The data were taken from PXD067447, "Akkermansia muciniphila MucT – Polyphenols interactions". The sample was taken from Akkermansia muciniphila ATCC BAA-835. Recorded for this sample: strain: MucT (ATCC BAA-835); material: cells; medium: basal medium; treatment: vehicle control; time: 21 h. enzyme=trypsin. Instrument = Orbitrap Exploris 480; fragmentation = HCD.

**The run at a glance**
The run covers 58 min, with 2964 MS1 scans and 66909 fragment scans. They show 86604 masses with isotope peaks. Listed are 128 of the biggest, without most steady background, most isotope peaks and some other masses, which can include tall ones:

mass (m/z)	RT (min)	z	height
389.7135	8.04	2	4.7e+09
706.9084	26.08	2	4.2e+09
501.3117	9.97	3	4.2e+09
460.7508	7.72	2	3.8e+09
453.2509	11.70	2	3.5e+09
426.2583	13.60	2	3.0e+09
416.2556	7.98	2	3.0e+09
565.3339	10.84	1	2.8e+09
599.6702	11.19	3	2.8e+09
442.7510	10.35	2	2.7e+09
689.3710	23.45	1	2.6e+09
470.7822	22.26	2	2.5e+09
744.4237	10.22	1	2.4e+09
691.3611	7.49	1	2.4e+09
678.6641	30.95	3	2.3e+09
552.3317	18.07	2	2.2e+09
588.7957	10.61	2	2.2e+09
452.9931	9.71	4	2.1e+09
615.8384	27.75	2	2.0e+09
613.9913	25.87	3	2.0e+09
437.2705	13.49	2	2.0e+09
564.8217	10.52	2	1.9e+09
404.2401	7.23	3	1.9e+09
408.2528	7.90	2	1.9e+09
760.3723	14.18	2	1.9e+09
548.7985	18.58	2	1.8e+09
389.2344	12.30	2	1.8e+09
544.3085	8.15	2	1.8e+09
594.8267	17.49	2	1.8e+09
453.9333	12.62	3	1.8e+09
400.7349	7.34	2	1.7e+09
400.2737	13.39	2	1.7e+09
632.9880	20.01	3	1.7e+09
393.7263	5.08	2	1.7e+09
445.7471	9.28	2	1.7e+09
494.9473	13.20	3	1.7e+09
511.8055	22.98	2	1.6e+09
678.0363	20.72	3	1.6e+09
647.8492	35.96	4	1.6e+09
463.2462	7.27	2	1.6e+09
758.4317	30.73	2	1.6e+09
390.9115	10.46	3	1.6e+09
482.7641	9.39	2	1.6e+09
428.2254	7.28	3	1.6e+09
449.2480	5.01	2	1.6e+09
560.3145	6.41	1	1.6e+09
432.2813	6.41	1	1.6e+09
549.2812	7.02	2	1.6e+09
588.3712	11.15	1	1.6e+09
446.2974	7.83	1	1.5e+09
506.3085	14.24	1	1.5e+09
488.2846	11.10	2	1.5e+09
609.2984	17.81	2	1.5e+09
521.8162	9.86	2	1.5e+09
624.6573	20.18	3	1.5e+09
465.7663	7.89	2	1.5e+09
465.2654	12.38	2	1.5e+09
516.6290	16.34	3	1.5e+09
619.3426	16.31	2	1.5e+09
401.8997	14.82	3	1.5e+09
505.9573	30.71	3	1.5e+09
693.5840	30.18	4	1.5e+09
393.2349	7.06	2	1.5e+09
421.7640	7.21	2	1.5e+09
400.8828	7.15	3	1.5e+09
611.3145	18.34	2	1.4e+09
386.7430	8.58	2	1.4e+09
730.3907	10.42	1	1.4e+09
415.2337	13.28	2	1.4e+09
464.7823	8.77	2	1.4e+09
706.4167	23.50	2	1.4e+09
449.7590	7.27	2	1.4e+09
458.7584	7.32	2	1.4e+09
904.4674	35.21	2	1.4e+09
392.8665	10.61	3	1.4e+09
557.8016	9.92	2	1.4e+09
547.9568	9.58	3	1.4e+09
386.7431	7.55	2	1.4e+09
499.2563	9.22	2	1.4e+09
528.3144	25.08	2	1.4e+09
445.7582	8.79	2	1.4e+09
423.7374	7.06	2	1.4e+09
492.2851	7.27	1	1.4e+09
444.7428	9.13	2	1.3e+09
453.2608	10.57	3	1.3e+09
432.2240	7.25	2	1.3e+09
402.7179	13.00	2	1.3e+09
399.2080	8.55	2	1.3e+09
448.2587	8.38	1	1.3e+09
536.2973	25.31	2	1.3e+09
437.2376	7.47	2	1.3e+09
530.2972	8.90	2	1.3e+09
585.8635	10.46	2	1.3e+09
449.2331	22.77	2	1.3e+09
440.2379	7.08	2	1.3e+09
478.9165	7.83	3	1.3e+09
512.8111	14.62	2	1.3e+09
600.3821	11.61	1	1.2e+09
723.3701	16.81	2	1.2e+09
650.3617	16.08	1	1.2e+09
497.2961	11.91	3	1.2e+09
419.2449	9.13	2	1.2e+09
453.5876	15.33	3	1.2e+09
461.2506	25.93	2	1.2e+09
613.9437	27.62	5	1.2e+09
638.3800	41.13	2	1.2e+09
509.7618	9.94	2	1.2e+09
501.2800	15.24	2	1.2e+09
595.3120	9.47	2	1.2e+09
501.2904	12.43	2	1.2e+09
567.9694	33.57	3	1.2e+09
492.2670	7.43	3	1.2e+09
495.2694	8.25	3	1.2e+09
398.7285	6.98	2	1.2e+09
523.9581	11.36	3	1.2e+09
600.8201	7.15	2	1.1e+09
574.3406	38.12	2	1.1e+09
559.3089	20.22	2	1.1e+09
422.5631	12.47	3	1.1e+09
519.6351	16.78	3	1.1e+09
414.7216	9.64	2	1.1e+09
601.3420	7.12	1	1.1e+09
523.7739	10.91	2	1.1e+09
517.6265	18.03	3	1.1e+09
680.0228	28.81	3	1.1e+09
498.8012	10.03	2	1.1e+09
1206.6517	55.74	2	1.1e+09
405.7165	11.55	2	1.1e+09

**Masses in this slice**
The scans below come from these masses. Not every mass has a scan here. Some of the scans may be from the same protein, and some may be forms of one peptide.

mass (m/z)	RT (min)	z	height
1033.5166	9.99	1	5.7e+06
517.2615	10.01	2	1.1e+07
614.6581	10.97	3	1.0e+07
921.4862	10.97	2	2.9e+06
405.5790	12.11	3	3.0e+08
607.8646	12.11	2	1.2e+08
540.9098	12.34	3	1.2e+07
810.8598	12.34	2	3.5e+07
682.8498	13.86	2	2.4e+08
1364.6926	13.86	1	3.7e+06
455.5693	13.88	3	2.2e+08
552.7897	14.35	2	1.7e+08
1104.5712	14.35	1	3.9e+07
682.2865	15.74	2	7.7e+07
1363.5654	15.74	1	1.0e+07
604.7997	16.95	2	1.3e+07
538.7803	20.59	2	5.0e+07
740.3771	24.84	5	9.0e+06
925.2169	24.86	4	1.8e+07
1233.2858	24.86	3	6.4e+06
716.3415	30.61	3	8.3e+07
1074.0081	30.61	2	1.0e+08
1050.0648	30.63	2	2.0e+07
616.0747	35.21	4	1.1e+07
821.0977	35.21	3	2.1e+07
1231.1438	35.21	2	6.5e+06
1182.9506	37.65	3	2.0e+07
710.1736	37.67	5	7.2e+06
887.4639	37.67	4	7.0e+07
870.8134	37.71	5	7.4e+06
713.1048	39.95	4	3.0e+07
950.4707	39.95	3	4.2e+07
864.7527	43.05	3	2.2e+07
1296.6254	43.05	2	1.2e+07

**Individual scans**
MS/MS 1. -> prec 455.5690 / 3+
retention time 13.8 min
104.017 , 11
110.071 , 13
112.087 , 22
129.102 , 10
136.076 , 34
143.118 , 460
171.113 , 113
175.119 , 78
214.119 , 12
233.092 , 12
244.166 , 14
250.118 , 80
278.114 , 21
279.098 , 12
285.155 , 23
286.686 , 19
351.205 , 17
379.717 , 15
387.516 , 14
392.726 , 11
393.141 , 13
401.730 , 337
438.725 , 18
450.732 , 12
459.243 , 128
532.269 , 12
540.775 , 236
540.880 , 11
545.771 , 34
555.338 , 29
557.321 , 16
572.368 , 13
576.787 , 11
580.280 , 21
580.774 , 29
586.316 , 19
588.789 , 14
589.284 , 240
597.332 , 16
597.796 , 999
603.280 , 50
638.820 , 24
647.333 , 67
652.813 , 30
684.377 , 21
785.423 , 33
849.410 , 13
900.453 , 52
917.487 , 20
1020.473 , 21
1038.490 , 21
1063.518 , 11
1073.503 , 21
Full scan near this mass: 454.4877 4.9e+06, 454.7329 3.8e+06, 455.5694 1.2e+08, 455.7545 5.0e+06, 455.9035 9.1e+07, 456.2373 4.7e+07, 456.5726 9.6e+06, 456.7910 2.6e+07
Ion assignments: 175.119 [y1+]; 572.368 [y4+]; 286.686 [y4++]; 351.205 [y5++]; 401.730 [y6++]; 917.487 [y7+]; 459.243 [y7++]; 540.775 [y8++]; 597.796 [y9++]; 647.333 [y10++]; 171.113 [b2+]; 285.155 [b3+]; 555.338 [y4-NH3+]; 684.377 [y5-NH3+]; 785.423 [y6-NH3+]; 392.726 [y6-H2O++]; 900.453 [y7-NH3+]; 450.732 [y7-NH3++]; 1063.518 [y8-NH3+]; 588.789 [y9-H2O++]; 589.284 [y9-NH3++]; 638.820 [y10-NH3++]; 143.118 [a2+]; 214.119 [VN internal]; 250.118 [NY-CO internal]; 278.114 [NY internal]; 279.098 [YD internal]; 393.141 [NYD internal]; 112.087 [imm. R-NH3]; 136.076 [imm. Y]
Shortlist:
- AVNYDTEQLRR (near certain)

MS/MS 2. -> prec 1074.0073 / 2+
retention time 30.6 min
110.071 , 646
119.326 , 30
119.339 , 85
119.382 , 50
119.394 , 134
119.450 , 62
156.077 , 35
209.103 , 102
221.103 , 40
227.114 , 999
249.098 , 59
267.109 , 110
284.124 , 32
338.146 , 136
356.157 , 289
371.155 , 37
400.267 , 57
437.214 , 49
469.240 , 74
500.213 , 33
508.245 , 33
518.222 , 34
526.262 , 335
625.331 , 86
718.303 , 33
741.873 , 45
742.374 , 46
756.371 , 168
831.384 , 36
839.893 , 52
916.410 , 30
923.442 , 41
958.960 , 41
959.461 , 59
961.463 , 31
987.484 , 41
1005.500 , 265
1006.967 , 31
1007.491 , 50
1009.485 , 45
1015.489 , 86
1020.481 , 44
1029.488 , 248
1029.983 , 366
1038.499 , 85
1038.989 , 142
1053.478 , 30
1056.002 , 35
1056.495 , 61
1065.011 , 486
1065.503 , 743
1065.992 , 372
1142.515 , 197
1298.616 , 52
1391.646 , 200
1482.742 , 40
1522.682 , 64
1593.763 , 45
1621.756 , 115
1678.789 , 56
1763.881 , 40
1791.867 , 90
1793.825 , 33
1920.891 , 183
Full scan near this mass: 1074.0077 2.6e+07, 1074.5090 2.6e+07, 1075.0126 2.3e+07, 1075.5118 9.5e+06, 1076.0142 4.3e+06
Ion assignments: 227.114 [y2+]; 356.157 [y3+]; 469.240 [y4+]; 526.262 [y5+]; 625.331 [y6+]; 756.371 [y7+]; 1142.515 [y11+]; 1298.616 [y12+]; 1482.742 [y14+]; 741.873 [y14++]; 923.442 [y17++]; 958.960 [y18++]; 1009.485 [y19++]; 1005.500 [b9+]; 1391.646 [b13+]; 1522.682 [b14+]; 1621.756 [b15+]; 1678.789 [b16+]; 839.893 [b16++]; 1791.867 [b17+]; 1920.891 [b18+]; 1029.488 [b19++]; 209.103 [y2-H2O+]; 338.146 [y3-H2O+]; 1593.763 [y15-H2O+]; 284.124 [b3-H2O+]; 371.155 [b4-H2O+]; 518.222 [b5-H2O+]; 718.303 [b7-H2O+]; 831.384 [b8-H2O+]; 987.484 [b9-H2O+]; 1020.481 [b19-H2O++]; 1065.011 [precursor-H2O++]; 1065.503 [precursor-NH3++]; 249.098 [EH-H2O internal]; 267.109 [EH internal]; 437.214 [GLEH internal]; 110.071 [imm. H]; 742.374 [y14++ iso1]; 959.461 [y18++ iso1]; 1029.983 [b19++ iso1]
Shortlist:
- ETASFEALRPSSDMVGLEHA (near certain)

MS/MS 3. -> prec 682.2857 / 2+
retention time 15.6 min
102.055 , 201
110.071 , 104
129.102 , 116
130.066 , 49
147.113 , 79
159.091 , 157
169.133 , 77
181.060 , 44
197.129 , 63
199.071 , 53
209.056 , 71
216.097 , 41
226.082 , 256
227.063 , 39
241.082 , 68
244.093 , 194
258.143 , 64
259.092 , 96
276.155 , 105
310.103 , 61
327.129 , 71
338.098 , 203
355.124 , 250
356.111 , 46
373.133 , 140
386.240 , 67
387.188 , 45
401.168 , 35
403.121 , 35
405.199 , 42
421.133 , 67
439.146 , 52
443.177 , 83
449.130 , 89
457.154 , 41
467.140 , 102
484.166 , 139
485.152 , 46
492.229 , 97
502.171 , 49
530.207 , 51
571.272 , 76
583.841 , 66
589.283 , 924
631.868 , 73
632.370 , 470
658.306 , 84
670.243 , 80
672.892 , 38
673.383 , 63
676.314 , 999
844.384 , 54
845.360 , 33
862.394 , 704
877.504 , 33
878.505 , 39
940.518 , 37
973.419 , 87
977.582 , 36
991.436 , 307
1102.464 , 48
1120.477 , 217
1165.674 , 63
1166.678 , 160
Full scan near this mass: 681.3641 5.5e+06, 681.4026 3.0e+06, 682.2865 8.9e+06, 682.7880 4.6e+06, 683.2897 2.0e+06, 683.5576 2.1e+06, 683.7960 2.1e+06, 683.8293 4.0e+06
Ion assignments: 147.113 [y1+]; 276.155 [y2+]; 405.199 [y3+]; 492.229 [y4+]; 589.283 [y5+]; 676.314 [y6+]; 862.394 [y7+]; 991.436 [y8+]; 1120.477 [y9+]; 244.093 [b2+]; 373.133 [b3+]; 129.102 [y1-H2O+]; 258.143 [y2-H2O+]; 387.188 [y3-H2O+]; 571.272 [y5-H2O+]; 658.306 [y6-H2O+]; 844.384 [y7-H2O+]; 845.360 [y7-NH3+]; 973.419 [y8-H2O+]; 1102.464 [y9-H2O+]; 226.082 [b2-H2O+]; 227.063 [b2-NH3+]; 355.124 [b3-H2O+]; 356.111 [b3-NH3+]; 484.166 [b4-H2O+]; 485.152 [b4-NH3+]; 670.243 [b5-H2O+]; 102.055 [a1+]; 216.097 [a2+]; 241.082 [EE-H2O internal]; 259.092 [EE internal]; 401.168 [SPSE internal]; 443.177 [PSEE internal]; 159.091 [imm. W]
Shortlist:
- ENEEWSPSEEK (near certain)

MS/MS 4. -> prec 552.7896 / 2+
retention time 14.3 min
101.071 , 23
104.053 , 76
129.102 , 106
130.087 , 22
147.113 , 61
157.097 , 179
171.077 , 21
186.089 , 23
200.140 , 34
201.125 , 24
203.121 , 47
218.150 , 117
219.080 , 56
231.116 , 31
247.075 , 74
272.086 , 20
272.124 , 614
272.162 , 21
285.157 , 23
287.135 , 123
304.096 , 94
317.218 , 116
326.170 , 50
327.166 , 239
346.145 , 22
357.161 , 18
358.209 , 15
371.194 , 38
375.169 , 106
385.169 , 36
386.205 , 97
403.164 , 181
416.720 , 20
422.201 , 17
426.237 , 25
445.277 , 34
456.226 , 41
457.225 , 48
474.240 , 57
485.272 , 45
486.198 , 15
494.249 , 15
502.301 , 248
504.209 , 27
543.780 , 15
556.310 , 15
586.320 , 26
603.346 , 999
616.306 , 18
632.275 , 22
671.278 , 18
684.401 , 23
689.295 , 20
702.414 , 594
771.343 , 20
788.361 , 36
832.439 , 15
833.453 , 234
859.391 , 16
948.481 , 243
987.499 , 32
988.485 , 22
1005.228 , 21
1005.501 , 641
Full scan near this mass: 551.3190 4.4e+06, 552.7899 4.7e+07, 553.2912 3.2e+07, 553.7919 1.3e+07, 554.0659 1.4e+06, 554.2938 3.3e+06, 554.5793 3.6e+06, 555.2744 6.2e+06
Ion assignments: 147.113 [y1+]; 218.150 [y2+]; 317.218 [y3+]; 445.277 [y4+]; 502.301 [y5+]; 603.346 [y6+]; 702.414 [y7+]; 833.453 [y8+]; 948.481 [y9+]; 1005.501 [y10+]; 157.097 [b2+]; 272.124 [b3+]; 403.164 [b4+]; 788.361 [b8+]; 130.087 [y1-NH3+]; 200.140 [y2-H2O+]; 201.125 [y2-NH3+]; 485.272 [y5-NH3+]; 586.320 [y6-NH3+]; 684.401 [y7-H2O+]; 987.499 [y10-H2O+]; 988.485 [y10-NH3+]; 494.249 [y10-H2O++]; 129.102 [a2+]; 375.169 [a4+]; 543.780 [precursor-H2O++]; 186.089 [GQ internal]; 203.121 [MV-CO internal]; 219.080 [DM-CO internal]; 231.116 [MV internal]; 247.075 [DM internal]; 285.157 [GQV internal]; 287.135 [TGQ internal]; 304.096 [GDM internal]; 346.145 [DMV internal]; 386.205 [VTGQ internal]; 101.071 [imm. Q]; 104.053 [imm. M]
Shortlist:
- VGDMVTGQVAK (near certain)

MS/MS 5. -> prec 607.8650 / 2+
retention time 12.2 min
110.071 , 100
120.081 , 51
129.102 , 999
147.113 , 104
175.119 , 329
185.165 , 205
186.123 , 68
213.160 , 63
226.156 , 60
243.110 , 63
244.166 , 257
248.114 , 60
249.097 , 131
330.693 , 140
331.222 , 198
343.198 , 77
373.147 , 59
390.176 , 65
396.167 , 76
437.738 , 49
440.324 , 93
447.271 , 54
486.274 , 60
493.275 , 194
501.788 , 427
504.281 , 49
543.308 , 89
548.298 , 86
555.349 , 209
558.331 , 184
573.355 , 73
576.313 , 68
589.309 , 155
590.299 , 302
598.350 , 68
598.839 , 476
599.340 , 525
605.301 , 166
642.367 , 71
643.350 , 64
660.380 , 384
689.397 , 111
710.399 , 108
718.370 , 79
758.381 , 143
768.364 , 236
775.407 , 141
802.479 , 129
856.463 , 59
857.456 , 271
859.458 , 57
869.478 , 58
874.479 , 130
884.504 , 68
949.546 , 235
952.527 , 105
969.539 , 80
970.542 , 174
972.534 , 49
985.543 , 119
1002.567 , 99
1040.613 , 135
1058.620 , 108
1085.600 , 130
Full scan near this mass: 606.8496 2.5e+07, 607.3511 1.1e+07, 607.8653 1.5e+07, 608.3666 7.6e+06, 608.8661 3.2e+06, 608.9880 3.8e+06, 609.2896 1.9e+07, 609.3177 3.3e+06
Ion assignments: 175.119 [y1+]; 331.222 [y2+]; 573.355 [y4+]; 660.380 [y5+]; 330.693 [y5++]; 775.407 [y6+]; 874.479 [y7+]; 437.738 [y7++]; 1002.567 [y8+]; 501.788 [y8++]; 558.331 [y9++]; 213.160 [b2+]; 440.324 [b4+]; 555.349 [b5+]; 884.504 [b8+]; 1040.613 [b9+]; 642.367 [y5-H2O+]; 643.350 [y5-NH3+]; 758.381 [y6-NH3+]; 856.463 [y7-H2O+]; 857.456 [y7-NH3+]; 985.543 [y8-NH3+]; 493.275 [y8-NH3++]; 185.165 [a2+]; 343.198 [KVD internal]
Shortlist:
- VIKVDSIERR (near certain)

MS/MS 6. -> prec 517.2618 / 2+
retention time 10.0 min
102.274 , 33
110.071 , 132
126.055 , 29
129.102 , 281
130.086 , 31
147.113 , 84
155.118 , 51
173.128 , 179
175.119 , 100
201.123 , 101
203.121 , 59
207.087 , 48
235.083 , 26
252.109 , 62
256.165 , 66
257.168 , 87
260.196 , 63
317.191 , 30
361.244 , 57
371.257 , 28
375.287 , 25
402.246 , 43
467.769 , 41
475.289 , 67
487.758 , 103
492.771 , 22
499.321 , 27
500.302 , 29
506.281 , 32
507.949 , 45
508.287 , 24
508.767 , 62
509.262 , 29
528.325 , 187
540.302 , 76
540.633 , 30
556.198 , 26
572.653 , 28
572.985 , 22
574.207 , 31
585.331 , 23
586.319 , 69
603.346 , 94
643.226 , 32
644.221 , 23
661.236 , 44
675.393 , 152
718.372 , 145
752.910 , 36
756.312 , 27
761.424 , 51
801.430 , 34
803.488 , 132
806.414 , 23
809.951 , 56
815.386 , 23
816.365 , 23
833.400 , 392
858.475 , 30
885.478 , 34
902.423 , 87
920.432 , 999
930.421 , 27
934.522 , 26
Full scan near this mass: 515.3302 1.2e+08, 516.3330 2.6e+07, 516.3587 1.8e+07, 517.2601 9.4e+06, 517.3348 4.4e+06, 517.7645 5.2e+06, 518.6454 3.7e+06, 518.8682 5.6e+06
Ion assignments: 147.113 [y1+]; 260.196 [y2+]; 361.244 [y3+]; 475.289 [y4+]; 603.346 [y5+]; 718.372 [y6+]; 833.400 [y7+]; 920.432 [y8+]; 201.123 [b2+]; 129.102 [y1-H2O+]; 130.086 [y1-NH3+]; 585.331 [y5-H2O+]; 586.319 [y5-NH3+]; 815.386 [y7-H2O+]; 816.365 [y7-NH3+]; 902.423 [y8-H2O+]; 756.312 [b7-H2O+]; 173.128 [a2+]
Shortlist:
- ISDDQNTLK (near certain)

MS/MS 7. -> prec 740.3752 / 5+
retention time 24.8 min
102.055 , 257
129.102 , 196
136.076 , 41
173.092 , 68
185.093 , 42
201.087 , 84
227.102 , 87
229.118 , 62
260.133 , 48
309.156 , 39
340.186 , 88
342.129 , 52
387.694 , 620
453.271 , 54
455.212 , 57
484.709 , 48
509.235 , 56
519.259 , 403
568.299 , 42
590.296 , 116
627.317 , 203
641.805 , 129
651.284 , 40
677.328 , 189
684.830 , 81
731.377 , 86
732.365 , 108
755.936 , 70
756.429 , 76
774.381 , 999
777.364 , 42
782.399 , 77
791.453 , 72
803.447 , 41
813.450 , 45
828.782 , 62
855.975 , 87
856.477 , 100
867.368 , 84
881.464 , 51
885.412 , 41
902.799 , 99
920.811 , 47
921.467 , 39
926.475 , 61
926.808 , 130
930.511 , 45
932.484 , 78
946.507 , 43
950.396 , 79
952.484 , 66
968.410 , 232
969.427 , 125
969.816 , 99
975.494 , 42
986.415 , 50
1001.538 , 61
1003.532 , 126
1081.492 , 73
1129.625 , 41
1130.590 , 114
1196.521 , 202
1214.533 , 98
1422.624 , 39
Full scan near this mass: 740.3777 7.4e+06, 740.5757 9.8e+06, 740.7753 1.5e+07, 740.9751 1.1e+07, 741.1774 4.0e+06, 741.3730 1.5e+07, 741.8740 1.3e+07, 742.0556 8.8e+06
Ion assignments: 519.259 [y5+]; 260.133 [y5++]; 590.296 [y6+]; 677.328 [y7+]; 774.381 [y8+]; 387.694 [y8++]; 641.805 [y13++]; 952.484 [y19++]; 828.782 [y24+++]; 201.087 [b2+]; 986.415 [b9+]; 1214.533 [b11+]; 777.364 [b14++]; 932.484 [b26+++]; 975.494 [b27+++]; 129.102 [y1-H2O+]; 885.412 [y9-H2O+]; 651.284 [b6-H2O+]; 867.368 [b8-H2O+]; 968.410 [b9-H2O+]; 484.709 [b9-H2O++]; 1081.492 [b10-H2O+]; 1196.521 [b11-H2O+]; 1422.624 [b13-H2O+]; 102.055 [a1+]; 173.092 [a2+]; 185.093 [PS internal]; 227.102 [PE internal]; 229.118 [ID internal]; 309.156 [PPN internal]; 340.186 [PEL internal]; 342.129 [DPE internal]; 453.271 [PELI internal]; 455.212 [IDPE internal]; 509.235 [PPNAE internal]; 136.076 [imm. Y]
Shortlist:
- EAAPHYTDTIDPELIKPTPKPTPPNAEPSAPGSMK (very likely)

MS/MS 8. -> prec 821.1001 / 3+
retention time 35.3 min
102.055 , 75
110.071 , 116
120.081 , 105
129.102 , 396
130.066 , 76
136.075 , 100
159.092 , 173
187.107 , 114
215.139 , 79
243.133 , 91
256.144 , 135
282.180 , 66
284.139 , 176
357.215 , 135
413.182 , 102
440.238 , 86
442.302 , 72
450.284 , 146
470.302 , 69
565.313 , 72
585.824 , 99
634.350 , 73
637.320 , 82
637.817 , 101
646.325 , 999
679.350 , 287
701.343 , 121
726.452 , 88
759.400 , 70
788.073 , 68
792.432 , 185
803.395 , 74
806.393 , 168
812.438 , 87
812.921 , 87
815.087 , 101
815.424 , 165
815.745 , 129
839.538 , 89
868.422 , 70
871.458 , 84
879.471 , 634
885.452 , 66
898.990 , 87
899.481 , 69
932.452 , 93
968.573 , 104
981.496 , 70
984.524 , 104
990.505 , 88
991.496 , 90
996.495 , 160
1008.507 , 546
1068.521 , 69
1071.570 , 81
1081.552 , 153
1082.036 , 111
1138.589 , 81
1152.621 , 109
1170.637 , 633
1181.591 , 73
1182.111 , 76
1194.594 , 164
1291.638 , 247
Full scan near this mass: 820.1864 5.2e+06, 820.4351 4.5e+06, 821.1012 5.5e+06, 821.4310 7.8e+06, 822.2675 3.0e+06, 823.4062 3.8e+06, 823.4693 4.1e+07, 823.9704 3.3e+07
Ion assignments: 450.284 [y3+]; 565.313 [y4+]; 679.350 [y5+]; 792.432 [y6+]; 879.471 [y7+]; 440.238 [y7++]; 1008.507 [y8+]; 1194.594 [y9+]; 1291.638 [y10+]; 646.325 [y10++]; 868.422 [y14++]; 932.452 [y15++]; 996.495 [y16++]; 1081.552 [y18++]; 1181.591 [y20++]; 788.073 [y20+++]; 187.107 [b2+]; 357.215 [b4+]; 470.302 [b5+]; 726.452 [b7+]; 839.538 [b8+]; 968.573 [b9+]; 1170.637 [b11+]; 585.824 [b11++]; 634.350 [b12++]; 129.102 [y1-H2O+]; 990.505 [y8-H2O+]; 991.496 [y8-NH3+]; 637.320 [y10-H2O++]; 637.817 [y10-NH3++]; 282.180 [b3-H2O+]; 1152.621 [b11-H2O+]; 442.302 [a5+]; 815.087 [precursor-H2O+++]; 815.424 [precursor-NH3+++]; 215.139 [LE-CO internal]; 243.133 [LE internal]; 256.144 [PW-CO internal]; 284.139 [PW internal]; 413.182 [PWE internal]; 102.055 [imm. E]; 120.081 [imm. F]; 159.092 [imm. W]
Shortlist:
- VSLGIKQLESDPWESINDRFK (near certain)

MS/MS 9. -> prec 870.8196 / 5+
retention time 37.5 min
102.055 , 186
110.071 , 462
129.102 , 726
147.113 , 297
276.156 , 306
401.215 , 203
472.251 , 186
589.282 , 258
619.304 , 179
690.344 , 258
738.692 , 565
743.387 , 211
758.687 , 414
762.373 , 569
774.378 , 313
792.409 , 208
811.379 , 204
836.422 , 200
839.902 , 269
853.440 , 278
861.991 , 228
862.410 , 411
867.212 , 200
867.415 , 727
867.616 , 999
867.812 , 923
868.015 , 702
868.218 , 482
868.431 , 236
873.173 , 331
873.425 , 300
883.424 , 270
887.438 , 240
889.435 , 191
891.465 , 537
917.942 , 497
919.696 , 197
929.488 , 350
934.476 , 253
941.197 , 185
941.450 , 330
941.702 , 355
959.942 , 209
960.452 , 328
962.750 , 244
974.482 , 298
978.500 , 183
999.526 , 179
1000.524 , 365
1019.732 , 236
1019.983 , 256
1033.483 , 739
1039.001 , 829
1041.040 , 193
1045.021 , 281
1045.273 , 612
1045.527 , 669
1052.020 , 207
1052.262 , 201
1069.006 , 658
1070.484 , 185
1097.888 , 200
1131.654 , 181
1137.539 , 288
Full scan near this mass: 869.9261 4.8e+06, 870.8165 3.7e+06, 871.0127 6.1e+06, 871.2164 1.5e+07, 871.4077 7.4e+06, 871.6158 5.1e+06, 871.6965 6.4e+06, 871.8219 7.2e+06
Against scan 3, the neutral mass is about 2986.50 Da heavier. Recurring here: that scan's y1+, y2+, y5+ and y7+.
Ion assignments: 147.113 [y1+]; 276.156 [y2+]; 589.282 [y5+]; 862.410 [y7+]; 959.942 [y16++]; 1033.483 [y17++]; 1069.006 [y18++]; 1137.539 [y19++]; 758.687 [y19+++]; 774.378 [b14++]; 839.902 [b15++]; 889.435 [b16++]; 917.942 [b17++]; 974.482 [b18++]; 1039.001 [b19++]; 738.692 [b20+++]; 762.373 [b21+++]; 129.102 [y1-H2O+]; 867.212 [precursor-H2O^5]; 867.415 [precursor-NH3^5]; 102.055 [imm. E]; 110.071 [imm. H]; 867.616 [precursor-NH3^5 iso1]; 867.812 [precursor-NH3^5 iso2]; 868.015 [precursor-NH3^5 iso3]; 960.452 [y16++ iso1]
Shortlist:
- RETASFEALRPSSDMVGLEHAFNLATRENEEWSPSEEK (very likely)

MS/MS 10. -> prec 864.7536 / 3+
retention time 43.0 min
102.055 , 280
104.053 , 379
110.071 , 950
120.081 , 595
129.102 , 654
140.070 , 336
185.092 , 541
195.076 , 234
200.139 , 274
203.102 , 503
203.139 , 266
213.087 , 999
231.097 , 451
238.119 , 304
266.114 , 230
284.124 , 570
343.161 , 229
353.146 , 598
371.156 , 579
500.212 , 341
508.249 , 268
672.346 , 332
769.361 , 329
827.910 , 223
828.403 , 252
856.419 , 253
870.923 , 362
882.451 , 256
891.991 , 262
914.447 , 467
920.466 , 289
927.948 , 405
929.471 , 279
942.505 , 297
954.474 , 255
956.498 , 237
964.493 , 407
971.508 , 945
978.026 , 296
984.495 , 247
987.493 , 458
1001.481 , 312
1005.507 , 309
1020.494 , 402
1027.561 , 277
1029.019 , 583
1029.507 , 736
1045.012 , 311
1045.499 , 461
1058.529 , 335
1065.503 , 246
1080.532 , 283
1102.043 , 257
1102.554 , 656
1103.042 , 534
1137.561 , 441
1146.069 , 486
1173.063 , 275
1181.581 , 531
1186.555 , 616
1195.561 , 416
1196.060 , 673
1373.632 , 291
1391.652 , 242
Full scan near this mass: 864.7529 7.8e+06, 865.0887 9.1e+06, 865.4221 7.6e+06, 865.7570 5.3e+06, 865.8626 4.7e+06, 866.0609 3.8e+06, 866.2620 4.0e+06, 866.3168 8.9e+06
Against scan 2, this peptide measures about 445.24 Da heavier. Recurring here: scan 2's b9+ and b13+. Shifted by that mass, divided by the ion's charge: scan 2's y2+ to 672.346 (y6+ here), y5+ to 971.508 (y9+ here), y14++ to 964.493 (y18++ here), y17++ to 1146.069 (y21++ here), y18++ to 1181.581 (y22++ here).
Ion assignments: 203.139 [y2+]; 672.346 [y6+]; 971.508 [y9+]; 964.493 [y18++]; 1029.019 [y19++]; 1146.069 [y21++]; 1181.581 [y22++]; 231.097 [b2+]; 1005.507 [b9+]; 1102.554 [b10+]; 1391.652 [b13+]; 1195.561 [b22++]; 954.474 [y9-NH3+]; 920.466 [y17-NH3++]; 1137.561 [y21-NH3++]; 1173.063 [y22-NH3++]; 213.087 [b2-H2O+]; 284.124 [b3-H2O+]; 371.156 [b4-H2O+]; 987.493 [b9-H2O+]; 1373.632 [b13-H2O+]; 1020.494 [b19-H2O++]; 1186.555 [b22-H2O++]; 102.055 [a1+]; 203.102 [a2+]; 185.092 [PS internal]; 104.053 [imm. M]; 110.071 [imm. H]; 120.081 [imm. F]; 1196.060 [b22++ iso1]
Shortlist:
- ETASFEALRPSSDMVGLEHAFNLA (very likely)

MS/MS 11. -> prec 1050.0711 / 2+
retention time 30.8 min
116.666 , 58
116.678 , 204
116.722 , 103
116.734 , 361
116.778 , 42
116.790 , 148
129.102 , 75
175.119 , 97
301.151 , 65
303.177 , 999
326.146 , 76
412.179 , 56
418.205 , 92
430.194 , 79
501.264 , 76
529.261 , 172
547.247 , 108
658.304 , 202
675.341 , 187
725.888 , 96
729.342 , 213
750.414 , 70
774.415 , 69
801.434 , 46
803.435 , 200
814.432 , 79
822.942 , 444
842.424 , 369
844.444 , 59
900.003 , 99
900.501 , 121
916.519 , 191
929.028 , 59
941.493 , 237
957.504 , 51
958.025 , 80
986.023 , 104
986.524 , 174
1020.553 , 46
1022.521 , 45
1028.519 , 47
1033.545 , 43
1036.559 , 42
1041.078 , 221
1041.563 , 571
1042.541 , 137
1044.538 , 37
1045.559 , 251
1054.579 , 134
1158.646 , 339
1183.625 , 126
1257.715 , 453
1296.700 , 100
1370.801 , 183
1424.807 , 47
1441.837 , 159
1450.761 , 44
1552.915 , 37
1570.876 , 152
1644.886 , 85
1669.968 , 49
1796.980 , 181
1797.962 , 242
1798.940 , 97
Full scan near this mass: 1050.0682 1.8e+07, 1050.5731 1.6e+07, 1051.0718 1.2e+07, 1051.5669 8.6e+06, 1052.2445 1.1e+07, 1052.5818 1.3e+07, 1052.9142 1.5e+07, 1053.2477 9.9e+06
Ion assignments: 175.119 [y1+]; 303.177 [y2+]; 418.205 [y3+]; 547.247 [y4+]; 675.341 [y5+]; 803.435 [y6+]; 916.519 [y7+]; 1045.559 [y8+]; 1158.646 [y9+]; 1257.715 [y10+]; 1370.801 [y11+]; 1441.837 [y12+]; 1570.876 [y13+]; 900.003 [y15++]; 957.504 [y16++]; 986.023 [y17++]; 301.151 [b3+]; 430.194 [b4+]; 529.261 [b5+]; 658.304 [b6+]; 729.342 [b7+]; 842.424 [b8+]; 941.493 [b9+]; 1054.579 [b10+]; 1183.625 [b11+]; 1296.700 [b12+]; 1424.807 [b13+]; 412.179 [b4-H2O+]; 1036.559 [b10-H2O+]; 501.264 [a5+]; 814.432 [a8+]; 1041.563 [precursor-NH3++]; 900.501 [y15++ iso1]; 986.524 [y17++ iso1]
Shortlist:
- KGDEVEAIVLEIKKEDQR (near certain)

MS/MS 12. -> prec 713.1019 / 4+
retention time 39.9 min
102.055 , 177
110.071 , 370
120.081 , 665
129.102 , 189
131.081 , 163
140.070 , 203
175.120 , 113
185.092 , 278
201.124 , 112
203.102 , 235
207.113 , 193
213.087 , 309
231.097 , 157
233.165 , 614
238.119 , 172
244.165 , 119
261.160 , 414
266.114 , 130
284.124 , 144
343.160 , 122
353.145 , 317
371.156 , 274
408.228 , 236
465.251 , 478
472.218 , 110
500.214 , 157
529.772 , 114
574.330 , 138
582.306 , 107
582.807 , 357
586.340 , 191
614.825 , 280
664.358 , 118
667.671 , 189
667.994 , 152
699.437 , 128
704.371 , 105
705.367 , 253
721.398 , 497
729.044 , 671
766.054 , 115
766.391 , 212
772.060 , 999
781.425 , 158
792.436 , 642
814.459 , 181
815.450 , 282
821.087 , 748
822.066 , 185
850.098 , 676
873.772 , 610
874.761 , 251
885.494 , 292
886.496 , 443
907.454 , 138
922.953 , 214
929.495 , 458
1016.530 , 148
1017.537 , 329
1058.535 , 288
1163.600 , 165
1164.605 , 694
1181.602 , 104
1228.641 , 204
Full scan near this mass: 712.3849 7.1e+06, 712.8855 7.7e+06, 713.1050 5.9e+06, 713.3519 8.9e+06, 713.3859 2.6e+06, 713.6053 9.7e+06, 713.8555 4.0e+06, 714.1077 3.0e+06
Against scan 10, the neutral mass is about 257.14 Da heavier. Recurring here: that scan's b2+. Shifted by that mass: scan 10's y6+ to 929.495 (y8+ here), y9+ to 1228.641 (y11+ here).
Ion assignments: 175.120 [y1+]; 574.330 [y5+]; 721.398 [y6+]; 792.436 [y7+]; 929.495 [y8+]; 465.251 [y8++]; 1058.535 [y9+]; 529.772 [y9++]; 1228.641 [y11+]; 614.825 [y11++]; 664.358 [y12++]; 922.953 [y17++]; 667.671 [y18+++]; 705.367 [y19+++]; 729.044 [y20+++]; 772.060 [y21+++]; 821.087 [y22+++]; 850.098 [y23+++]; 873.772 [y24+++]; 907.454 [y25+++]; 231.097 [b2+]; 704.371 [y6-NH3+]; 213.087 [b2-H2O+]; 284.124 [b3-H2O+]; 371.156 [b4-H2O+]; 102.055 [a1+]; 203.102 [a2+]; 185.092 [PS internal]; 110.071 [imm. H]; 120.081 [imm. F]
Shortlist:
- ETASFEALRPSSDMVGLEHAFNLATR (near certain)
Looks chimeric with: FIFMADIWRPK [z=2] - 244.165 [y2+]; 261.160 [b2+]; 408.228 [b3+]; 814.459 [y6+]; 885.494 [y7+]; 1016.530 [y8+]; 1163.600 [y9+]

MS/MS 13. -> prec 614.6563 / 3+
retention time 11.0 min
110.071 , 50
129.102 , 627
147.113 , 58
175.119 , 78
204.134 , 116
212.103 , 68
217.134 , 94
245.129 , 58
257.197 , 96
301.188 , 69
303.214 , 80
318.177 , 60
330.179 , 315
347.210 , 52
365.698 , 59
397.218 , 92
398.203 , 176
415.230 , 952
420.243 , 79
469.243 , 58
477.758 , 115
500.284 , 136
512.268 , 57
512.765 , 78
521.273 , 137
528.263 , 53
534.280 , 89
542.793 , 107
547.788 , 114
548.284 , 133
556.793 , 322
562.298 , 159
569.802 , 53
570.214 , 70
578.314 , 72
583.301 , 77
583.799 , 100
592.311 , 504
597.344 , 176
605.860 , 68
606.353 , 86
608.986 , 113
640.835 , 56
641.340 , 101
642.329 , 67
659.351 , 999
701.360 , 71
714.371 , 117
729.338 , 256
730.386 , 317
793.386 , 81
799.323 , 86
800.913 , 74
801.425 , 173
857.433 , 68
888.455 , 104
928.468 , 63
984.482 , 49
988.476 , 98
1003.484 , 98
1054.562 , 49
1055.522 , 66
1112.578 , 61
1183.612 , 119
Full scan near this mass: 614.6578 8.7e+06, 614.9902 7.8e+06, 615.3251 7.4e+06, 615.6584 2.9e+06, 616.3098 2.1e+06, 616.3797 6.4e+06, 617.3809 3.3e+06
Ion assignments: 147.113 [y1+]; 204.134 [y2+]; 318.177 [y3+]; 415.230 [y4+]; 562.298 [y5+]; 659.351 [y6+]; 330.179 [y6++]; 730.386 [y7+]; 365.698 [y7++]; 801.425 [y8+]; 888.455 [y9+]; 1003.484 [y10+]; 729.338 [y14++]; 793.386 [y15++]; 857.433 [y16++]; 257.197 [b2+]; 129.102 [b2++]; 420.243 [b7++]; 477.758 [b8++]; 521.273 [b9++]; 1112.578 [b10+]; 556.793 [b10++]; 1183.612 [b11+]; 592.311 [b11++]; 640.835 [b12++]; 714.371 [b13++]; 397.218 [y4-H2O+]; 398.203 [y4-NH3+]; 642.329 [y6-NH3+]; 347.210 [b6-NH3++]; 469.243 [b8-NH3++]; 512.268 [b9-H2O++]; 512.765 [b9-NH3++]; 547.788 [b10-H2O++]; 548.284 [b10-NH3++]; 583.301 [b11-H2O++]; 583.799 [b11-NH3++]; 608.986 [precursor-NH3+++]; 212.103 [PN internal]; 217.134 [PF-CO internal]; 245.129 [PF internal]
Shortlist:
- KKKPPMEDSAAPFPNGK (near certain)

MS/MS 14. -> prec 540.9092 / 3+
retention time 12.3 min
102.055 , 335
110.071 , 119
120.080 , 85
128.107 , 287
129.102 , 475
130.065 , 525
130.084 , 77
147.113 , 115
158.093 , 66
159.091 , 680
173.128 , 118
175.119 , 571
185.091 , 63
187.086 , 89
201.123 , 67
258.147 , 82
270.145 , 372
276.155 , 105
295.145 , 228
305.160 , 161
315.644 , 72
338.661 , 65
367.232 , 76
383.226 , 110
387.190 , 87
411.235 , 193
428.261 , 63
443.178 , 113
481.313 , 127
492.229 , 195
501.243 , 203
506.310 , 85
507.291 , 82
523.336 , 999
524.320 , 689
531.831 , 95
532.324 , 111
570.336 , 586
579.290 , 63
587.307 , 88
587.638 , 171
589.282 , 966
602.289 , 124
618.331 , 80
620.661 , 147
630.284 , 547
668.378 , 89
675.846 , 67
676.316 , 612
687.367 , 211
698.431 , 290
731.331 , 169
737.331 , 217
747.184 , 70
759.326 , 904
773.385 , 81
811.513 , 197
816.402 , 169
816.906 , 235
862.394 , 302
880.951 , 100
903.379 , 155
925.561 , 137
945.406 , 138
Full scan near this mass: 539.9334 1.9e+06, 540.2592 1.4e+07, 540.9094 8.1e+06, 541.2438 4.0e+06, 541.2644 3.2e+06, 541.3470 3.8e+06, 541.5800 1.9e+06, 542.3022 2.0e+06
Against scan 3, the neutral mass is about 257.15 Da heavier. Shared peaks include that scan's y1+, y2+, y4+, y5+, y6+ and y7+. Shifted by that mass: scan 3's b2+ to 501.243 (b4+ here), b3+ to 630.284 (b5+ here).
Ion assignments: 147.113 [y1+]; 276.155 [y2+]; 492.229 [y4+]; 589.282 [y5+]; 295.145 [y5++]; 676.316 [y6+]; 338.661 [y6++]; 862.394 [y7+]; 501.243 [b4+]; 630.284 [b5+]; 315.644 [b5++]; 759.326 [b6+]; 945.406 [b7+]; 129.102 [y1-H2O+]; 130.084 [y1-NH3+]; 258.147 [y2-H2O+]; 387.190 [y3-H2O+]; 602.289 [a5+]; 731.331 [a6+]; 443.178 [PSEE internal]; 102.055 [imm. E]; 159.091 [imm. W]
Shortlist:
- TRENEEWSPSEEK (near certain)

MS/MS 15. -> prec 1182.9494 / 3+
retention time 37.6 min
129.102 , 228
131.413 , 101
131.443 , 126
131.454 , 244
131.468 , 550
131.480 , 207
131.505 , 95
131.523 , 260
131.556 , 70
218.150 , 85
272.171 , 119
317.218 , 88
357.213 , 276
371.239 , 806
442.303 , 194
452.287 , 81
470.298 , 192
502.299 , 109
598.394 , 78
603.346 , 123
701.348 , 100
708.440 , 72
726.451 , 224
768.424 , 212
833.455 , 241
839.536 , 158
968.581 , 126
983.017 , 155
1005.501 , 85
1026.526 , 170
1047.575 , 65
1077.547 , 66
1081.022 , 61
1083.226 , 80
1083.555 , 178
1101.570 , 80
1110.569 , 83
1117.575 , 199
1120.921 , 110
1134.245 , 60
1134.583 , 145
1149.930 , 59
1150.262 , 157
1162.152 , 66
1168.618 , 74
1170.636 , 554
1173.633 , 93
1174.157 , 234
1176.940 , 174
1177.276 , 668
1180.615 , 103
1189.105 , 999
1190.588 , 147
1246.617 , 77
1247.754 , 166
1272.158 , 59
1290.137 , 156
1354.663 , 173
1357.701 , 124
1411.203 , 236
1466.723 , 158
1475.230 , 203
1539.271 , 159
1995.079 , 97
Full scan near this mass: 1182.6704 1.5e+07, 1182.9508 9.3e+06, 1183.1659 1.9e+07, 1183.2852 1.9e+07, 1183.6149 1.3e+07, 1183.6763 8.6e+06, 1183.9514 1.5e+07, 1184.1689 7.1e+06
Compared with scan 8, this peptide measures about 1085.55 Da heavier. Recurring here: that scan's b4+, b5+, b7+, b8+, b9+ and b11+. Shifted by that mass, divided by the ion's charge: that scan's y7++ to 983.017 (y18++ here), y10++ to 1189.105 (y21++ here), y14++ to 1411.203 (y25++ here), y15++ to 1475.230 (y26++ here), y16++ to 1539.271 (y27++ here).
Ion assignments: 218.150 [y2+]; 317.218 [y3+]; 502.299 [y5+]; 603.346 [y6+]; 833.455 [y8+]; 1005.501 [y10+]; 768.424 [y14++]; 983.017 [y18++]; 1189.105 [y21++]; 1246.617 [y22++]; 1290.137 [y23++]; 1354.663 [y24++]; 1411.203 [y25++]; 1475.230 [y26++]; 1539.271 [y27++]; 1083.226 [y29+++]; 1120.921 [y30+++]; 1149.930 [y31+++]; 357.213 [b4+]; 470.298 [b5+]; 598.394 [b6+]; 726.451 [b7+]; 839.536 [b8+]; 968.581 [b9+]; 1170.636 [b11+]; 1357.701 [b24++]; 129.102 [y1-H2O+]; 1466.723 [y26-NH3++]; 452.287 [b5-H2O+]; 708.440 [b7-H2O+]; 442.303 [a5+]; 1176.940 [precursor-H2O+++]; 1177.276 [precursor-NH3+++]; 1083.555 [y29+++ iso1]; 1150.262 [y31+++ iso1]
Shortlist:
- VSLGIKQLESDPWESINDRFKVGDMVTGQVAK (near certain)

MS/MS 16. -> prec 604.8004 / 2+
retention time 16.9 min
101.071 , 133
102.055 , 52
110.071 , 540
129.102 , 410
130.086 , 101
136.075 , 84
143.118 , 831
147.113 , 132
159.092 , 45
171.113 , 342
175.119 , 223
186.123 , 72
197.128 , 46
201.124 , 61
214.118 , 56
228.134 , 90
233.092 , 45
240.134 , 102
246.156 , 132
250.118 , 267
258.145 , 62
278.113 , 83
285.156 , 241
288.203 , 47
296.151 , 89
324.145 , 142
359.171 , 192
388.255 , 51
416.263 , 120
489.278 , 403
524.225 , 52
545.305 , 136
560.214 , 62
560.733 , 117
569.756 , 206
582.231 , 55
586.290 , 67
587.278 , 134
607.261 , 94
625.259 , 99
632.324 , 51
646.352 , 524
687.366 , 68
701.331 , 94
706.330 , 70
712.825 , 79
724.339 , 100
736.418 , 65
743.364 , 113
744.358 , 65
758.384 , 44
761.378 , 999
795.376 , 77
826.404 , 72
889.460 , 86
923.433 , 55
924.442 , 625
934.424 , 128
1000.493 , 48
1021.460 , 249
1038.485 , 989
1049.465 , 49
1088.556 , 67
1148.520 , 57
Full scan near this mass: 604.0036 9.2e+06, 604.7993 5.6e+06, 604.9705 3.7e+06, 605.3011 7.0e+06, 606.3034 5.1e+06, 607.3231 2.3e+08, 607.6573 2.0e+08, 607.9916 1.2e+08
Compared with scan 1, this peptide measures about 156.10 Da lighter. Shared peaks include that scan's b2+, b3+ and y1+. Shifted by that mass: scan 1's y4+ to 416.263 (y3+ here), y7+ to 761.378 (y6+ here).
Ion assignments: 175.119 [y1+]; 288.203 [y2+]; 416.263 [y3+]; 545.305 [y4+]; 646.352 [y5+]; 761.378 [y6+]; 924.442 [y7+]; 1038.485 [y8+]; 171.113 [b2+]; 285.156 [b3+]; 743.364 [y6-H2O+]; 744.358 [y6-NH3+]; 1021.460 [y8-NH3+]; 143.118 [a2+]; 186.123 [VN-CO internal]; 214.118 [VN internal]; 250.118 [NY-CO internal]; 278.113 [NY internal]; 101.071 [imm. Q]; 102.055 [imm. E]; 136.075 [imm. Y]
Shortlist:
- AVNYDTEQLR (near certain)

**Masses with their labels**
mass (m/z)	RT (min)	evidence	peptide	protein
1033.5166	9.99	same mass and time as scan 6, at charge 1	ISDDQNTLK	Catalase (B2UPA8)
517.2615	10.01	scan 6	ISDDQNTLK	Catalase (B2UPA8)
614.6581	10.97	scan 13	KKKPPMEDSAAPFPNGK	Catalase (B2UPA8)
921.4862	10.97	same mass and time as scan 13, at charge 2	KKKPPMEDSAAPFPNGK	Catalase (B2UPA8)
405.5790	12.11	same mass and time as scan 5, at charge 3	VIKVDSIERR	30S ribosomal protein S1 (B2UME1)
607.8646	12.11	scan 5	VIKVDSIERR	30S ribosomal protein S1 (B2UME1)
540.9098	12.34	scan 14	TRENEEWSPSEEK	30S ribosomal protein S1 (B2UME1)
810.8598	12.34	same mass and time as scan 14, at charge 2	TRENEEWSPSEEK	30S ribosomal protein S1 (B2UME1)
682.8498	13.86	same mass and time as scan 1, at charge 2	AVNYDTEQLRR	30S ribosomal protein S1 (B2UME1)
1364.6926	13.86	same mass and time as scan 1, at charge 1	AVNYDTEQLRR	30S ribosomal protein S1 (B2UME1)
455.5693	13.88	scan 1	AVNYDTEQLRR	30S ribosomal protein S1 (B2UME1)
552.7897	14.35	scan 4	VGDMVTGQVAK	30S ribosomal protein S1 (B2UME1)
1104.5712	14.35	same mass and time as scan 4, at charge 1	VGDMVTGQVAK	30S ribosomal protein S1 (B2UME1)
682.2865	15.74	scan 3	ENEEWSPSEEK	30S ribosomal protein S1 (B2UME1)
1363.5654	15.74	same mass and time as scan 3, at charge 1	ENEEWSPSEEK	30S ribosomal protein S1 (B2UME1)
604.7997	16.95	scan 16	AVNYDTEQLR	30S ribosomal protein S1 (B2UME1)
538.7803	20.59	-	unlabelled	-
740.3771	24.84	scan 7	EAAPHYTDTIDPELIKPTPKPTPPNAEPSAPGSMK	Catalase (B2UPA8)
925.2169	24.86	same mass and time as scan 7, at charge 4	EAAPHYTDTIDPELIKPTPKPTPPNAEPSAPGSMK	Catalase (B2UPA8)
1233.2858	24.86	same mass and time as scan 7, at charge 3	EAAPHYTDTIDPELIKPTPKPTPPNAEPSAPGSMK	Catalase (B2UPA8)
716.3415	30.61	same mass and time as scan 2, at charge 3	ETASFEALRPSSDMVGLEHA	30S ribosomal protein S1 (B2UME1)
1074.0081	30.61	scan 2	ETASFEALRPSSDMVGLEHA	30S ribosomal protein S1 (B2UME1)
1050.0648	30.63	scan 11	KGDEVEAIVLEIKKEDQR	30S ribosomal protein S1 (B2UME1)
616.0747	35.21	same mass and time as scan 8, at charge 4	VSLGIKQLESDPWESINDRFK	30S ribosomal protein S1 (B2UME1)
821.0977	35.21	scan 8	VSLGIKQLESDPWESINDRFK	30S ribosomal protein S1 (B2UME1)
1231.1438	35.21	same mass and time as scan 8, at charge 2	VSLGIKQLESDPWESINDRFK	30S ribosomal protein S1 (B2UME1)
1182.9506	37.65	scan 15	VSLGIKQLESDPWESINDRFKVGDMVTGQVAK	30S ribosomal protein S1 (B2UME1)
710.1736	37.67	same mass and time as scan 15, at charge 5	VSLGIKQLESDPWESINDRFKVGDMVTGQVAK	30S ribosomal protein S1 (B2UME1)
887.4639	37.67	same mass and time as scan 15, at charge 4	VSLGIKQLESDPWESINDRFKVGDMVTGQVAK	30S ribosomal protein S1 (B2UME1)
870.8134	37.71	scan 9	RETASFEALRPSSDMVGLEHAFNLATRENEEWSPSEEK	30S ribosomal protein S1 (B2UME1)
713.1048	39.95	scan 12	ETASFEALRPSSDMVGLEHAFNLATR	30S ribosomal protein S1 (B2UME1)
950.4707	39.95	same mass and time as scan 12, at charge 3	ETASFEALRPSSDMVGLEHAFNLATR	30S ribosomal protein S1 (B2UME1)
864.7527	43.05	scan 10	ETASFEALRPSSDMVGLEHAFNLA	30S ribosomal protein S1 (B2UME1)
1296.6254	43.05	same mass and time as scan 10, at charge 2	ETASFEALRPSSDMVGLEHAFNLA	30S ribosomal protein S1 (B2UME1)

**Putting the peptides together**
- Scans 1, 2, 3, 4, 5, 8, 9, 10, 11, 12, 14, 15 and 16: 13 peptides of 30S ribosomal protein S1 (Amuc_0247, B2UME1). These scans cover residues 405-454, 499-508 and 515-562 of its 562 residues.
- Scans 6, 7 and 13: 3 peptides of Catalase (Amuc_2070, B2UPA8). These scans cover residues 3-54 and 86-94 of its 751 residues.